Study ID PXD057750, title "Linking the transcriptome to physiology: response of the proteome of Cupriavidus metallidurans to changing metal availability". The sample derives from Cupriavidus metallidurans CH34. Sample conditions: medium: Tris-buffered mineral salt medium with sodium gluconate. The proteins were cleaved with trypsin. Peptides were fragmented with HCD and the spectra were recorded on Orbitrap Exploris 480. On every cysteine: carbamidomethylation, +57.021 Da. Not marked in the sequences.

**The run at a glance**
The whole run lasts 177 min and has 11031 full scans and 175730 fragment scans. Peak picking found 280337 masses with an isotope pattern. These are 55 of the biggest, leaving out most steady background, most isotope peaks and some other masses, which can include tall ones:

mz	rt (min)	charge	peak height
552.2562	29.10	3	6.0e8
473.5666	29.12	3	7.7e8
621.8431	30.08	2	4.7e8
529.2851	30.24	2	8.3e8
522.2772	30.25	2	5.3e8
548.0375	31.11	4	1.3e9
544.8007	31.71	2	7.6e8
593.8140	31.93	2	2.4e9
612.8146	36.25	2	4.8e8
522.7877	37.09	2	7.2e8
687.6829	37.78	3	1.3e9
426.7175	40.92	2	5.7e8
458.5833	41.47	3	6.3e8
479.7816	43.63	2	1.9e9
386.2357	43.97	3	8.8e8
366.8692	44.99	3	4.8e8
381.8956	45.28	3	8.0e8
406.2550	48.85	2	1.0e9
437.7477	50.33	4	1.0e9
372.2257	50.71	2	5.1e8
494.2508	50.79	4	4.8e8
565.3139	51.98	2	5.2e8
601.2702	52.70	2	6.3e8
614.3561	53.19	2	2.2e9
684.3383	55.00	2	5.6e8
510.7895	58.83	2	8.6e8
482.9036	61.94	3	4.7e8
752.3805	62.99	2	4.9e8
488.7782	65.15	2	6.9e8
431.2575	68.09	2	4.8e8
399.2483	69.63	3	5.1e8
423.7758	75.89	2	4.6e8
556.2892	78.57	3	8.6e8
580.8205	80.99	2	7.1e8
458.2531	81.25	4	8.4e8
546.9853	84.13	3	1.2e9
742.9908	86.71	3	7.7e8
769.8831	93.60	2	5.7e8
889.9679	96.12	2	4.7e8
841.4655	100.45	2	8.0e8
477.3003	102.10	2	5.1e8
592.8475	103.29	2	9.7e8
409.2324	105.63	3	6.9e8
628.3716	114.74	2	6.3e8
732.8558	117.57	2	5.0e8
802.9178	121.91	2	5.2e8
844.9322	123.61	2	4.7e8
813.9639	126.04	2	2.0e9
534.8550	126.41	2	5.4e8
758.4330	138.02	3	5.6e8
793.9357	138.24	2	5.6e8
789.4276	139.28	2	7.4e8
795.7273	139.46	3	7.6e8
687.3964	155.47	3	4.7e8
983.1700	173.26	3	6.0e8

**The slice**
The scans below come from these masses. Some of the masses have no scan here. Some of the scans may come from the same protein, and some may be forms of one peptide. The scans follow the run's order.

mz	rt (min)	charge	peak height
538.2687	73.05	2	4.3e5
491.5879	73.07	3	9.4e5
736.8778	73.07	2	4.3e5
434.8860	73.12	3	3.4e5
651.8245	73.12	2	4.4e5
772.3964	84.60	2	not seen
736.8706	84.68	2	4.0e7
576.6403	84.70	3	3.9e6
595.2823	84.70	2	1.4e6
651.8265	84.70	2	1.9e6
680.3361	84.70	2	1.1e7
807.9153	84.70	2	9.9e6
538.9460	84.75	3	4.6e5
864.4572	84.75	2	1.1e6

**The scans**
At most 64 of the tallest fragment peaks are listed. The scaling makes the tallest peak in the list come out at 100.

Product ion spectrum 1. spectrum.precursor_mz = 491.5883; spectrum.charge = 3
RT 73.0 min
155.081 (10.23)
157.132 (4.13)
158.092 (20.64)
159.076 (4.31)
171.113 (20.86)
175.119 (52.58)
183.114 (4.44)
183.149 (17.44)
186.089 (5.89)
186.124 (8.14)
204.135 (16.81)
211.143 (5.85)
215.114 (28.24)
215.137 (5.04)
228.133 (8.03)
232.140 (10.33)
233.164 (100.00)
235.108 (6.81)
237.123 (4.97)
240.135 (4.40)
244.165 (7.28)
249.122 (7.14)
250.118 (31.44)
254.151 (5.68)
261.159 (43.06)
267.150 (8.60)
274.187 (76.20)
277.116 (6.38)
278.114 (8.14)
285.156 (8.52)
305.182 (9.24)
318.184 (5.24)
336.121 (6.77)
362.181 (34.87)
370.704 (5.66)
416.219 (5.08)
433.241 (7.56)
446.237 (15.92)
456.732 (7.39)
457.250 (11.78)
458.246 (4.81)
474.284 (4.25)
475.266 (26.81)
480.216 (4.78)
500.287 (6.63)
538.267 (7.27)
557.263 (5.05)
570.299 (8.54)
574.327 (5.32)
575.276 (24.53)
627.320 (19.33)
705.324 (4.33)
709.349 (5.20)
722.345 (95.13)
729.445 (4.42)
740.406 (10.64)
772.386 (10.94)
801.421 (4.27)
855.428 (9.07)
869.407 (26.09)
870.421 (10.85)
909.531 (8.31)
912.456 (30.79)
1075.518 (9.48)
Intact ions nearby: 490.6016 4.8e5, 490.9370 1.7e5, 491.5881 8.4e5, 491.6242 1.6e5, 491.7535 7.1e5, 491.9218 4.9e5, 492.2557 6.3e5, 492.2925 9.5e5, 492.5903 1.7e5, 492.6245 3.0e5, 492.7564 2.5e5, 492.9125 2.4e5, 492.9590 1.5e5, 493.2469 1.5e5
Peptide matches: {"LGINYGDLGHQTGK": "99%"}
Source protein: ABC transporter, periplasmic substrate-binding protein (Rmet_1211, Q1LP29)
Peak annotations: 204.135 y2 | 305.182 y3 | 433.241 y4 | 570.299 y5 | 627.320 y6 | 740.406 y7 | 370.704 y7 2+ | 855.428 y8 | 912.456 y9 | 456.732 y9 2+ | 1075.518 y10 | 538.267 y10 2+ | 171.113 b2 | 186.124 y2-H2O | 416.219 y4-NH3

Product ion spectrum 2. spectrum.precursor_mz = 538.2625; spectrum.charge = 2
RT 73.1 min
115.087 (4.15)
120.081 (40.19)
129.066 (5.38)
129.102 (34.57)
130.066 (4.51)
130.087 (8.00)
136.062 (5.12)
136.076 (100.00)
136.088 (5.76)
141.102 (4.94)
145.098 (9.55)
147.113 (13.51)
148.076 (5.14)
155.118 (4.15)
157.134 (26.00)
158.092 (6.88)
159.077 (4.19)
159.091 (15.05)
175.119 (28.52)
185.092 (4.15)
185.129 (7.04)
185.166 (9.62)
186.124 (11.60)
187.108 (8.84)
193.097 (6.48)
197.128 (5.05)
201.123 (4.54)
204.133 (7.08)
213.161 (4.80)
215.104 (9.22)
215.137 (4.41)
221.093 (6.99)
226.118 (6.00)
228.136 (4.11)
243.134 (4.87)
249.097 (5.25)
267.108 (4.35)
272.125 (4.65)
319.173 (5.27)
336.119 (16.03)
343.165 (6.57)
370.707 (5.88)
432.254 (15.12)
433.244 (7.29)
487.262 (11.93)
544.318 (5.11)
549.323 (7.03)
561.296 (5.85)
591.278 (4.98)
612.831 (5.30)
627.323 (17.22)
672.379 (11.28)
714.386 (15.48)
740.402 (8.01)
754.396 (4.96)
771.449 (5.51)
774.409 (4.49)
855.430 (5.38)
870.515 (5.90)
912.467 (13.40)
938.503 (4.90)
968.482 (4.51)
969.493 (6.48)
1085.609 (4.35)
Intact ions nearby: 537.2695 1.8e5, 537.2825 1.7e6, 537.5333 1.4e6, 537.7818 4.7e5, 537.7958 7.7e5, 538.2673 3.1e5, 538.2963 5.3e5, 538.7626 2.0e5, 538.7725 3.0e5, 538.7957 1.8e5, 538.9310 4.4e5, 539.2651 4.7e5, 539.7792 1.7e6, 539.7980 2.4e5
Compared with scan 1, this peptide measures about 397.23 Da lighter. The two peak together, so the shorter may have broken off the longer in the ion source. Shared peaks include scan 1's y2, y4, y6, y7, y7 2+, y8 and y9.
Peptide matches: {"YGDLGHQTGK": "99%"}
Source protein: ABC transporter, periplasmic substrate-binding protein (Rmet_1211, Q1LP29)
Peak annotations: 147.113 y1 | 204.133 y2 | 433.244 y4 | 627.323 y6 | 740.402 y7 | 370.707 y7 2+ | 855.430 y8 | 912.467 y9 | 221.093 b2 | 336.119 b3 | 129.102 y1-H2O | 130.087 y1-NH3 | 186.124 y2-H2O | 187.108 y2-NH3 | 193.097 a2 | 136.076 immonium Y

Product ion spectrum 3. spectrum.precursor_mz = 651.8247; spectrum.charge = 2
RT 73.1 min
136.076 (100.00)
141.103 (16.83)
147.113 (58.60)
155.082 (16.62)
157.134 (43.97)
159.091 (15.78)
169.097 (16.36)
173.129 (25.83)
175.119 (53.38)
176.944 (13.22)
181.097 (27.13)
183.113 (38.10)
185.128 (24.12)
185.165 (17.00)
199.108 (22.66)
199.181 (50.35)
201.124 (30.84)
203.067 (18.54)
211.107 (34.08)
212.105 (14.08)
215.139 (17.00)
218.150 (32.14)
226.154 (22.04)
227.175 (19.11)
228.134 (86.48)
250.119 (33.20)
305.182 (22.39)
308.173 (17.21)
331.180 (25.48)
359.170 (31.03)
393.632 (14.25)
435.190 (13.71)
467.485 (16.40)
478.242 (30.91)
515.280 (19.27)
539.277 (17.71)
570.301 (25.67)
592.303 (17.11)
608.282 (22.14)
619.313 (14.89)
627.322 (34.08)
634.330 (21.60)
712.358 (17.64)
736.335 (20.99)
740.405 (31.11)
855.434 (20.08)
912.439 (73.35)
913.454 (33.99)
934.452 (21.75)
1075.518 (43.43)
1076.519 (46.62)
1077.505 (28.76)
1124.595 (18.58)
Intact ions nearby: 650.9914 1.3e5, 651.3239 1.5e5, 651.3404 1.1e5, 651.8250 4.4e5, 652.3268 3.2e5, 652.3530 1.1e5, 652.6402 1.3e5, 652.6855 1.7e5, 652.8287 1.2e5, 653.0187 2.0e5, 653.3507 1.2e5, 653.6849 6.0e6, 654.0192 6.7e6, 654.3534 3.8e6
Compared with scan 1, the neutral mass is about 170.11 Da lighter. The peaks in common include that scan's y3, y5, y6, y7, y8 and y10.
Peptide matches: {"INYGDLGHQTGK": "99%"}
Source protein: ABC transporter, periplasmic substrate-binding protein (Rmet_1211, Q1LP29)
Peak annotations: 147.113 y1 | 305.182 y3 | 570.301 y5 | 627.322 y6 | 740.405 y7 | 855.434 y8 | 1075.518 y10 | 228.134 b2 | 211.107 b2-NH3 | 308.173 internal LGH | 136.076 immonium Y | 1076.519 y10 13C

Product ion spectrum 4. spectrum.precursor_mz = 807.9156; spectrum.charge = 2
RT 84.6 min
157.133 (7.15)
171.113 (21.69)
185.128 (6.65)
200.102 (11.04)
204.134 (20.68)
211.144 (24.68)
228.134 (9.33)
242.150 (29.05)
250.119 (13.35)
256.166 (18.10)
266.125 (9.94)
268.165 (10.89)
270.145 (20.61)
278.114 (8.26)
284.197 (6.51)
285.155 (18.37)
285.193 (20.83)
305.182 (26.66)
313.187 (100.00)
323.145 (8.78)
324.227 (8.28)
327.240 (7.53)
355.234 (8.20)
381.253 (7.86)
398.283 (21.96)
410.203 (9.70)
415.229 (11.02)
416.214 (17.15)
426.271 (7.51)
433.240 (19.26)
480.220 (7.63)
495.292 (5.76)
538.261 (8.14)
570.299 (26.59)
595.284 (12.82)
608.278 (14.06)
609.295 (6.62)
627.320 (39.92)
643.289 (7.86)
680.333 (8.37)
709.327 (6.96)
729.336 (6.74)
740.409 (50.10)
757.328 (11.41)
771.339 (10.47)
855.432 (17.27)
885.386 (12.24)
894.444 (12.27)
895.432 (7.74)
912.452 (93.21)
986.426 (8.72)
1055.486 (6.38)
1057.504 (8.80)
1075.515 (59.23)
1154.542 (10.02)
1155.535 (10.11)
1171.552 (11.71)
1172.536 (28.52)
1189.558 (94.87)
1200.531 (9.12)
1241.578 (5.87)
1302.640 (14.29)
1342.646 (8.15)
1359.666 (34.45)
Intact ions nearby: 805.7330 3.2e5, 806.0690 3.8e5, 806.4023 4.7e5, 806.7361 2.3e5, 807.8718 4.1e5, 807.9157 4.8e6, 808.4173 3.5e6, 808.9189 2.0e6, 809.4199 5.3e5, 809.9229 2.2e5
Relative to scan 1, this peptide measures about 142.07 Da heavier. Recurring here: scan 1's y4, y5, y6, y7, y8, y9, y10 and y10 2+. Shifted by that mass: scan 1's b2 to 313.187 (b4 here).
Peptide matches: {"AALGINYGDLGHQTGK": "99%"}
Source protein: ABC transporter, periplasmic substrate-binding protein (Rmet_1211, Q1LP29)
Peak annotations: 204.134 y2 | 305.182 y3 | 433.240 y4 | 570.299 y5 | 627.320 y6 | 740.409 y7 | 855.432 y8 | 912.452 y9 | 1075.515 y10 | 538.261 y10 2+ | 1189.558 y11 | 595.284 y11 2+ | 1302.640 y12 | 1359.666 y13 | 680.333 y13 2+ | 256.166 b3 | 313.187 b4 | 426.271 b5 | 415.229 y4-H2O | 416.214 y4-NH3 | 894.444 y9-H2O | 895.432 y9-NH3 | 1057.504 y10-H2O | 1171.552 y11-H2O | 1172.536 y11-NH3 | 1342.646 y13-NH3 | 285.193 a4 | 157.133 internal AL-CO | 171.113 internal LG | 185.128 internal AL | 228.134 internal IN | 242.150 internal ALG | 250.119 internal NY-CO | 266.125 internal HQ | 278.114 internal NY | 284.197 internal LGI | 285.155 internal GIN | 323.145 internal GHQ | 355.234 internal ALGI

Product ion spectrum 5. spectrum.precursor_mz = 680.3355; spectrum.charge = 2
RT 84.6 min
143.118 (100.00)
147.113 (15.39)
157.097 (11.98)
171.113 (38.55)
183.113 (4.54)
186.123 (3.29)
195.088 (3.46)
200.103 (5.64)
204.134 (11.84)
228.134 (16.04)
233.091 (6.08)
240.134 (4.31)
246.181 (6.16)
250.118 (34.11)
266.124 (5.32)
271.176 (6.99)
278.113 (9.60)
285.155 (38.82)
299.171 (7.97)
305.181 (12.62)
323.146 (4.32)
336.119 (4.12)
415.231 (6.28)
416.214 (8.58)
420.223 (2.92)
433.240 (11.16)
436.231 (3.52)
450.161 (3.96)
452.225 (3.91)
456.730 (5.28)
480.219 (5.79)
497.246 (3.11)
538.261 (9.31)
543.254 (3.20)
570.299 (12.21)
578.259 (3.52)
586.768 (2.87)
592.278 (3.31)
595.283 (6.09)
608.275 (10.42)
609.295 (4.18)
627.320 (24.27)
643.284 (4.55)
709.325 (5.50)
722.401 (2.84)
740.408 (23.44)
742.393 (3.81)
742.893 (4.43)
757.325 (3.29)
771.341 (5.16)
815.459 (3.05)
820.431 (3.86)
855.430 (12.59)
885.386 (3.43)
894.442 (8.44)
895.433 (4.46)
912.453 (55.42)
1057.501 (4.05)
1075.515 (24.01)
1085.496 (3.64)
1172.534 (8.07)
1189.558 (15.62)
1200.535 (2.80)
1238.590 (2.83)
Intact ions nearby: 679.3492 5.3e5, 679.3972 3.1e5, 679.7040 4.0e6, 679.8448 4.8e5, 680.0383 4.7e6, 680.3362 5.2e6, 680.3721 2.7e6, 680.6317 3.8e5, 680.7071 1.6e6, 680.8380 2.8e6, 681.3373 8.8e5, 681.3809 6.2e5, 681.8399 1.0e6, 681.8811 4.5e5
Relative to scan 3, this peptide measures about 57.02 Da heavier. The peaks in common include scan 3's y1, y3, y5, y6, y7, y8 and y10. Moved by the same mass: that scan's b2 to 285.155 (b3 here).
Peptide matches: {"GINYGDLGHQTGK": "99%"}
Source protein: ABC transporter, periplasmic substrate-binding protein (Rmet_1211, Q1LP29)
Peak annotations: 147.113 y1 | 204.134 y2 | 305.181 y3 | 433.240 y4 | 570.299 y5 | 627.320 y6 | 740.408 y7 | 855.430 y8 | 912.453 y9 | 456.730 y9 2+ | 1075.515 y10 | 538.261 y10 2+ | 1189.558 y11 | 595.283 y11 2+ | 171.113 b2 | 285.155 b3 | 186.123 y2-H2O | 415.231 y4-H2O | 416.214 y4-NH3 | 894.442 y9-H2O | 895.433 y9-NH3 | 1057.501 y10-H2O | 1172.534 y11-NH3 | 586.768 y11-NH3 2+ | 143.118 a2 | 195.088 internal GH | 228.134 internal IN | 250.118 internal NY-CO | 266.124 internal HQ | 278.113 internal NY | 323.146 internal GHQ | 336.119 internal YGD | 436.231 internal LGHQ | 450.161 internal NYGD

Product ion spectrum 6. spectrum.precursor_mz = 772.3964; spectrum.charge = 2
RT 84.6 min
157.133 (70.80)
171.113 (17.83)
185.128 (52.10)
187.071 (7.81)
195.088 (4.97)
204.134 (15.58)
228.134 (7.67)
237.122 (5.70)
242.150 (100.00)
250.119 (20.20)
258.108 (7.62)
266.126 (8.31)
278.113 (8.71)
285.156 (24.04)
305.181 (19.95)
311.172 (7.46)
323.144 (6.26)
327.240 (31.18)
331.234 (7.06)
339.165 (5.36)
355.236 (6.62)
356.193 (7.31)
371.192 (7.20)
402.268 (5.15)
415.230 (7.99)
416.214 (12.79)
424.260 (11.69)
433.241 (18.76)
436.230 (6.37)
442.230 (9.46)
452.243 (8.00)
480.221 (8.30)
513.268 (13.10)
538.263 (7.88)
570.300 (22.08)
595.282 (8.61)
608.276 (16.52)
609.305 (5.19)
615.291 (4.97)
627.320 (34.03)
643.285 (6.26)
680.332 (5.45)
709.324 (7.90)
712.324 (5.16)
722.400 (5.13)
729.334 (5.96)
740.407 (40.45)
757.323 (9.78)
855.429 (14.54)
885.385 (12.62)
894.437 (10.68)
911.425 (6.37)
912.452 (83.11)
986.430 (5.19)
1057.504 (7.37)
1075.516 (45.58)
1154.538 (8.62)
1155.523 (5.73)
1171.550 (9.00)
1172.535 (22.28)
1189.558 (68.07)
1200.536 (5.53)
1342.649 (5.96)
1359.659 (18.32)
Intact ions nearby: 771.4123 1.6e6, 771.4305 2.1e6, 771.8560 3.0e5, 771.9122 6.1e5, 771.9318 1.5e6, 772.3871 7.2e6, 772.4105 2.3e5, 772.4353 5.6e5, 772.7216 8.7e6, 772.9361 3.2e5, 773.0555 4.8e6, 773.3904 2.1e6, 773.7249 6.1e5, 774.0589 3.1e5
Compared with scan 1, the neutral mass is about 71.04 Da heavier. The peaks in common include that scan's y4, y5, y6, y7, y8, y9, y10 and y10 2+. Shifted by that mass: that scan's b2 to 242.150 (b3 here).
Peptide matches: {"ALGINYGDLGHQTGK": "99%"}
Source protein: ABC transporter, periplasmic substrate-binding protein (Rmet_1211, Q1LP29)
Peak annotations: 204.134 y2 | 305.181 y3 | 433.241 y4 | 570.300 y5 | 627.320 y6 | 740.407 y7 | 855.429 y8 | 912.452 y9 | 1075.516 y10 | 538.263 y10 2+ | 1189.558 y11 | 595.282 y11 2+ | 1359.659 y13 | 680.332 y13 2+ | 185.128 b2 | 242.150 b3 | 355.236 b4 | 415.230 y4-H2O | 416.214 y4-NH3 | 609.305 y6-H2O | 722.400 y7-H2O | 894.437 y9-H2O | 1057.504 y10-H2O | 1171.550 y11-H2O | 1172.535 y11-NH3 | 157.133 a2 | 327.240 a4 | 171.113 internal LG | 195.088 internal GH | 228.134 internal IN | 250.119 internal NY-CO | 266.126 internal HQ | 278.113 internal NY | 285.156 internal GIN | 323.144 internal GHQ | 436.230 internal LGHQ

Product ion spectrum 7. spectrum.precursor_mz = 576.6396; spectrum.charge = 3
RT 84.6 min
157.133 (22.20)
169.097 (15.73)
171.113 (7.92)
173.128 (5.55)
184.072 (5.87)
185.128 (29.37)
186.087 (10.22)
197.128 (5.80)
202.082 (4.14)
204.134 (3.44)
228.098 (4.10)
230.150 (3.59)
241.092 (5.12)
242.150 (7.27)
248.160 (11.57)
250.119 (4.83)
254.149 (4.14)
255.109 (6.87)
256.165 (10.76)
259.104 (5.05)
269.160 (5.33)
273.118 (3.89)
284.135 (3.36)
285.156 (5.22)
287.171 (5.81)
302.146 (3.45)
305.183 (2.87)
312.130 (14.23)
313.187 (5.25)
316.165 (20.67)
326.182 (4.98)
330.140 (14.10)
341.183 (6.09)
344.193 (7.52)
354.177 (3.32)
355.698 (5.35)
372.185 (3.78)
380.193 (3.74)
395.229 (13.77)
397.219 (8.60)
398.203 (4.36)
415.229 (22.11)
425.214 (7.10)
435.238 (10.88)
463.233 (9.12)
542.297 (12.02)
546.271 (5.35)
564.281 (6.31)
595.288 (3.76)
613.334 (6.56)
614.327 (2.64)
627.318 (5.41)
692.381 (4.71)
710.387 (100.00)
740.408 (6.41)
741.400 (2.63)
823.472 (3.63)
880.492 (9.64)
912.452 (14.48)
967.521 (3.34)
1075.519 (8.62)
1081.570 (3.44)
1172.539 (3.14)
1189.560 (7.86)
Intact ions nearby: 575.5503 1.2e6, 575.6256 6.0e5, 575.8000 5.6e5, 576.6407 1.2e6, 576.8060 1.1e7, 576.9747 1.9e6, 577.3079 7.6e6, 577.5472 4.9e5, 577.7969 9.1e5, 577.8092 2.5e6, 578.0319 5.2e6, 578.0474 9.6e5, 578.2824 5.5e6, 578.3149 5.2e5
Against scan 4, the neutral mass is about 113.08 Da heavier. The two peak together, so the shorter may have broken off the longer in the ion source. The peaks in common include scan 4's y2, y3, y6, y7, y9, y10, y11 and y11 2+.
Peptide matches: {"IAALGINYGDLGHQTGK": "99%"}
Source protein: ABC transporter, periplasmic substrate-binding protein (Rmet_1211, Q1LP29)
Peak annotations: 204.134 y2 | 305.183 y3 | 627.318 y6 | 740.408 y7 | 912.452 y9 | 1075.519 y10 | 1189.560 y11 | 595.288 y11 2+ | 185.128 b2 | 256.165 b3 | 287.171 y3-H2O | 415.229 y4-H2O | 1172.539 y11-NH3 | 157.133 a2 | 242.150 internal ALG | 285.156 internal GIN | 313.187 internal AALG

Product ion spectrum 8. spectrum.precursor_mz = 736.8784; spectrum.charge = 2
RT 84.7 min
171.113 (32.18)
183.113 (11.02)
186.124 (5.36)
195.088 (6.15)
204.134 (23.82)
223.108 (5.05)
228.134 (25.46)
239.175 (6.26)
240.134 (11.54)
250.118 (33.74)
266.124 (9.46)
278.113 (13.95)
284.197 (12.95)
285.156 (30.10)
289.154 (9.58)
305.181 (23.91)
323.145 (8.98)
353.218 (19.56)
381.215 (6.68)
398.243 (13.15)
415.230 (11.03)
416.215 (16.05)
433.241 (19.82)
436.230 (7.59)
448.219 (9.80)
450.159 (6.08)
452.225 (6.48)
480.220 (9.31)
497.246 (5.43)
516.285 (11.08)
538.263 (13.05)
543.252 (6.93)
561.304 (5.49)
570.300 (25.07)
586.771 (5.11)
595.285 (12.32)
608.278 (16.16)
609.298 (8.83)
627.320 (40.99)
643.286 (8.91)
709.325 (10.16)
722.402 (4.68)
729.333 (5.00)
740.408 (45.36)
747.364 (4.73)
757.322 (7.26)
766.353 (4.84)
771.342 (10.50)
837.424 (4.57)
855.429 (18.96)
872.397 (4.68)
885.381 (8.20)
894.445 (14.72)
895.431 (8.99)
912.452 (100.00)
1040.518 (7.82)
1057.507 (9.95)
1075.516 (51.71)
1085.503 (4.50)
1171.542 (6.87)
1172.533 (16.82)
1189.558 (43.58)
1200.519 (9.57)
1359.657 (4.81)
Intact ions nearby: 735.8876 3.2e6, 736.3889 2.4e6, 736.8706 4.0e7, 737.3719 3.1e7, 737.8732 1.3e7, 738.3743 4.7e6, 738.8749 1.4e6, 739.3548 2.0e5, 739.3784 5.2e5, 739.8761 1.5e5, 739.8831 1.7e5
Same neutral mass as scan 1, in a different charge state, but 12 min later. Recurring here: scan 1's y4, y5, y6, y7, y8, y9, y10 and y10 2+.
Peptide matches: {"LGINYGDLGHQTGK": "99%"}
Source protein: ABC transporter, periplasmic substrate-binding protein (Rmet_1211, Q1LP29)
Peak annotations: 204.134 y2 | 305.181 y3 | 433.241 y4 | 570.300 y5 | 627.320 y6 | 740.408 y7 | 855.429 y8 | 912.452 y9 | 1075.516 y10 | 538.263 y10 2+ | 1189.558 y11 | 595.285 y11 2+ | 1359.657 y13 | 171.113 b2 | 284.197 b3 | 398.243 b4 | 561.304 b5 | 1040.518 b10 | 186.124 y2-H2O | 415.230 y4-H2O | 416.215 y4-NH3 | 722.402 y7-H2O | 837.424 y8-H2O | 894.445 y9-H2O | 895.431 y9-NH3 | 448.219 y9-NH3 2+ | 1057.507 y10-H2O | 1171.542 y11-H2O | 1172.533 y11-NH3 | 586.771 y11-NH3 2+ | 381.215 b4-NH3 | 195.088 internal GH | 228.134 internal IN | 250.118 internal NY-CO | 266.124 internal HQ | 278.113 internal NY | 285.156 internal GIN | 323.145 internal GHQ | 436.230 internal LGHQ | 450.159 internal NYGD

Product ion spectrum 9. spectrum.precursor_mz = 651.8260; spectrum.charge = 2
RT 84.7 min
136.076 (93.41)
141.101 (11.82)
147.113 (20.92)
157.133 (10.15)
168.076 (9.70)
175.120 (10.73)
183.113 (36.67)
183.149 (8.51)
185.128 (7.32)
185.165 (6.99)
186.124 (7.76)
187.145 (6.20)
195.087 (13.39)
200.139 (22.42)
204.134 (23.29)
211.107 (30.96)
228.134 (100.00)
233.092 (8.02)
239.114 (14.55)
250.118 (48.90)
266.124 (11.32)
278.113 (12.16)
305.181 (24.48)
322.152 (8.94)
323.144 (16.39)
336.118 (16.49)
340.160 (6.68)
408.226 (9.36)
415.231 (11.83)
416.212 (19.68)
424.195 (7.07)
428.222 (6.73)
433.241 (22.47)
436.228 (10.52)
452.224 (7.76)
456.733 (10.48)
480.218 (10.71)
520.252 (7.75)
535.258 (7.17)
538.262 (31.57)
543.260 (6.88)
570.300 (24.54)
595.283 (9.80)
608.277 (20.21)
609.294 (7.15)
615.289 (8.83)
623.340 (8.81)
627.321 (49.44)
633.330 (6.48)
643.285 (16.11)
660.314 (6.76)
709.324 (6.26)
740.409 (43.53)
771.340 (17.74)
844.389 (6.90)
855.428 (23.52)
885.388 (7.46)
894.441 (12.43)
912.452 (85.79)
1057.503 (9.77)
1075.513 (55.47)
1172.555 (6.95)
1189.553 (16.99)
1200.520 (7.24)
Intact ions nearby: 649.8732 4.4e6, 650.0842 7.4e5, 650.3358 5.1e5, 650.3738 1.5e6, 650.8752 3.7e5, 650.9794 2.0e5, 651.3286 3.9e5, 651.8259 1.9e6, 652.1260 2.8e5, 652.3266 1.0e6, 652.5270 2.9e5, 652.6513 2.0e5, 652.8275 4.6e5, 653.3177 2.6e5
The same precursor as scan 3, but 12 min later. The peaks in common include scan 3's b2, y1, y3, y5, y6, y7, y8 and y10.
Peptide matches: {"INYGDLGHQTGK": "99%"}
Source protein: ABC transporter, periplasmic substrate-binding protein (Rmet_1211, Q1LP29)
Peak annotations: 147.113 y1 | 204.134 y2 | 305.181 y3 | 433.241 y4 | 570.300 y5 | 627.321 y6 | 740.409 y7 | 855.428 y8 | 428.222 y8 2+ | 912.452 y9 | 456.733 y9 2+ | 1075.513 y10 | 538.262 y10 2+ | 1189.553 y11 | 595.283 y11 2+ | 228.134 b2 | 186.124 y2-H2O | 415.231 y4-H2O | 416.212 y4-NH3 | 894.441 y9-H2O | 1057.503 y10-H2O | 211.107 b2-NH3 | 200.139 a2 | 195.087 internal GH | 250.118 internal NY-CO | 266.124 internal HQ | 278.113 internal NY | 323.144 internal GHQ | 336.118 internal YGD | 424.195 internal GHQT | 436.228 internal LGHQ | 136.076 immonium Y

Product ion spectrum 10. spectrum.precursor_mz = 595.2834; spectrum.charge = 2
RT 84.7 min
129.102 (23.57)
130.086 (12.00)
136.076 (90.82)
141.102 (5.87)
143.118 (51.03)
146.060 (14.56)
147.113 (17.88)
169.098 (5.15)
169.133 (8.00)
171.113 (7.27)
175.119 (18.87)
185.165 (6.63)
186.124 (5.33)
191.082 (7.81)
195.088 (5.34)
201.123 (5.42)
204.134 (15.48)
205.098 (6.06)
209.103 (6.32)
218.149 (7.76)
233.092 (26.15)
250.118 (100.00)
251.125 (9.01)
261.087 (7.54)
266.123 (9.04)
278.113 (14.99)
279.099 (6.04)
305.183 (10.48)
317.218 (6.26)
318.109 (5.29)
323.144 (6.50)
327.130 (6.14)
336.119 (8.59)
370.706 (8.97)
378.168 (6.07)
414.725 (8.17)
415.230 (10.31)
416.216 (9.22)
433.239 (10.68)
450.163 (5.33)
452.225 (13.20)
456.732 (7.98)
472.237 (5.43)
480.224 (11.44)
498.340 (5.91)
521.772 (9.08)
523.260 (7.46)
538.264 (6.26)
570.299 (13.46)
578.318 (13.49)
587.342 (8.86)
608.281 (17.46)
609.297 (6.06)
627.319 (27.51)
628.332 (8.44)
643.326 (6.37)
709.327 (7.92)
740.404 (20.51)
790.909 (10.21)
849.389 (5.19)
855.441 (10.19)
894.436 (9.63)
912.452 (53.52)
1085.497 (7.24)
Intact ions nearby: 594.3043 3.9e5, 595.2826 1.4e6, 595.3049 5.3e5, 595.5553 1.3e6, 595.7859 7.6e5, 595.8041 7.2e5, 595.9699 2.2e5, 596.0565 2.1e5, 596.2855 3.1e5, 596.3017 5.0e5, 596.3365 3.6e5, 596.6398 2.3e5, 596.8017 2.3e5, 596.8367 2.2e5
Compared with scan 3, this peptide measures about 113.08 Da lighter. Recurring here: that scan's y1, y3, y5, y6, y7 and y8.
Peptide matches: {"NYGDLGHQTGK": "99%"}
Source protein: ABC transporter, periplasmic substrate-binding protein (Rmet_1211, Q1LP29)
Peak annotations: 147.113 y1 | 204.134 y2 | 305.183 y3 | 433.239 y4 | 570.299 y5 | 627.319 y6 | 740.404 y7 | 370.706 y7 2+ | 855.441 y8 | 912.452 y9 | 456.732 y9 2+ | 538.264 y10 2+ | 278.113 b2 | 450.163 b4 | 129.102 y1-H2O | 130.086 y1-NH3 | 186.124 y2-H2O | 415.230 y4-H2O | 416.216 y4-NH3 | 894.436 y9-H2O | 261.087 b2-NH3 | 318.109 b3-NH3 | 250.118 a2 | 143.118 internal LG-CO | 171.113 internal LG | 195.088 internal GH | 266.123 internal HQ | 323.144 internal GHQ | 336.119 internal YGD | 136.076 immonium Y

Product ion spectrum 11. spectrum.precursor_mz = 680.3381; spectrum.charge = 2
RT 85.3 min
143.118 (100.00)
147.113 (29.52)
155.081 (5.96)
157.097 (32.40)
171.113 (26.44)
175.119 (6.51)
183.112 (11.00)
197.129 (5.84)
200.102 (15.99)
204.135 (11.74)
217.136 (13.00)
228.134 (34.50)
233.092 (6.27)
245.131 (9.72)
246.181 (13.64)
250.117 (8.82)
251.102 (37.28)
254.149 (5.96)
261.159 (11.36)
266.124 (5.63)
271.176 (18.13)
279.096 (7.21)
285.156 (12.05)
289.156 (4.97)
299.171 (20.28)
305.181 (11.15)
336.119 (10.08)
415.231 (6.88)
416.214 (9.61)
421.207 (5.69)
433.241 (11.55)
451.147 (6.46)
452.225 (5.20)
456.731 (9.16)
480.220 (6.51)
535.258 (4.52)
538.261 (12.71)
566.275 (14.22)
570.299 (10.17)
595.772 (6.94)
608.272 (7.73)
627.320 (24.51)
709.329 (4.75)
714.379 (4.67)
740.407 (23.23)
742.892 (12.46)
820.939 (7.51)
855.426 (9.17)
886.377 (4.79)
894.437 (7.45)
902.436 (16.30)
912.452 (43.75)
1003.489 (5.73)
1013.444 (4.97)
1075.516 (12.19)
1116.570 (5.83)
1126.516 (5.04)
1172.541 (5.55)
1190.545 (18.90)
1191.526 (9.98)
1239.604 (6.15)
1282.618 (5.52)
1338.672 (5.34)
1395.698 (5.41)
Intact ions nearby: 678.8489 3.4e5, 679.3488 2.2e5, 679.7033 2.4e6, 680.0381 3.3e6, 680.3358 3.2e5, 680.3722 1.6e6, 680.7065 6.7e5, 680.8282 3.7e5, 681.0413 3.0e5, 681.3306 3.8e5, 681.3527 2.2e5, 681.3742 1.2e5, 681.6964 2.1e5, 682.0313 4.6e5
Same precursor as scan 5. Shared peaks include scan 5's y5, y6, y7, y8, y9, y9 2+, y10 and y10 2+.
Peptide matches: {"GINYGDLGHQTGK": "99%"}
Source protein: ABC transporter, periplasmic substrate-binding protein (Rmet_1211, Q1LP29)
Peak annotations: 147.113 y1 | 204.135 y2 | 305.181 y3 | 433.241 y4 | 570.299 y5 | 627.320 y6 | 740.407 y7 | 855.426 y8 | 912.452 y9 | 456.731 y9 2+ | 1075.516 y10 | 538.261 y10 2+ | 171.113 b2 | 285.156 b3 | 415.231 y4-H2O | 416.214 y4-NH3 | 894.437 y9-H2O | 1172.541 y11-NH3 | 143.118 a2 | 228.134 internal IN | 266.124 internal HQ | 336.119 internal YGD

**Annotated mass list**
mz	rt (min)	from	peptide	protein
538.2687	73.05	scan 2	YGDLGHQTGK	ABC transporter, periplasmic substrate-binding protein (Q1LP29)
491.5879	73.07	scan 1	LGINYGDLGHQTGK	ABC transporter, periplasmic substrate-binding protein (Q1LP29)
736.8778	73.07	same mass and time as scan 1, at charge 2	LGINYGDLGHQTGK	ABC transporter, periplasmic substrate-binding protein (Q1LP29)
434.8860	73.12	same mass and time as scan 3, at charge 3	INYGDLGHQTGK	ABC transporter, periplasmic substrate-binding protein (Q1LP29)
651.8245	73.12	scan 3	INYGDLGHQTGK	ABC transporter, periplasmic substrate-binding protein (Q1LP29)
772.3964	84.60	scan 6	ALGINYGDLGHQTGK	ABC transporter, periplasmic substrate-binding protein (Q1LP29)
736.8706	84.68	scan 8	LGINYGDLGHQTGK	ABC transporter, periplasmic substrate-binding protein (Q1LP29)
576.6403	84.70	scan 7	IAALGINYGDLGHQTGK	ABC transporter, periplasmic substrate-binding protein (Q1LP29)
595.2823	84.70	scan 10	NYGDLGHQTGK	ABC transporter, periplasmic substrate-binding protein (Q1LP29)
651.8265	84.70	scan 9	INYGDLGHQTGK	ABC transporter, periplasmic substrate-binding protein (Q1LP29)
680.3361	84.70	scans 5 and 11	GINYGDLGHQTGK	ABC transporter, periplasmic substrate-binding protein (Q1LP29)
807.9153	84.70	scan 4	AALGINYGDLGHQTGK	ABC transporter, periplasmic substrate-binding protein (Q1LP29)
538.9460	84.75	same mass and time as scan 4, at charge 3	AALGINYGDLGHQTGK	ABC transporter, periplasmic substrate-binding protein (Q1LP29)
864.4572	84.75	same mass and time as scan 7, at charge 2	IAALGINYGDLGHQTGK	ABC transporter, periplasmic substrate-binding protein (Q1LP29)

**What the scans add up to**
- Scans 1, 2, 3, 4, 5, 6, 7, 8, 9, 10 and 11: 8 peptides of ABC transporter, periplasmic substrate-binding protein (Rmet_1211, Q1LP29). These scans cover residues 256-272 of its 323 residues.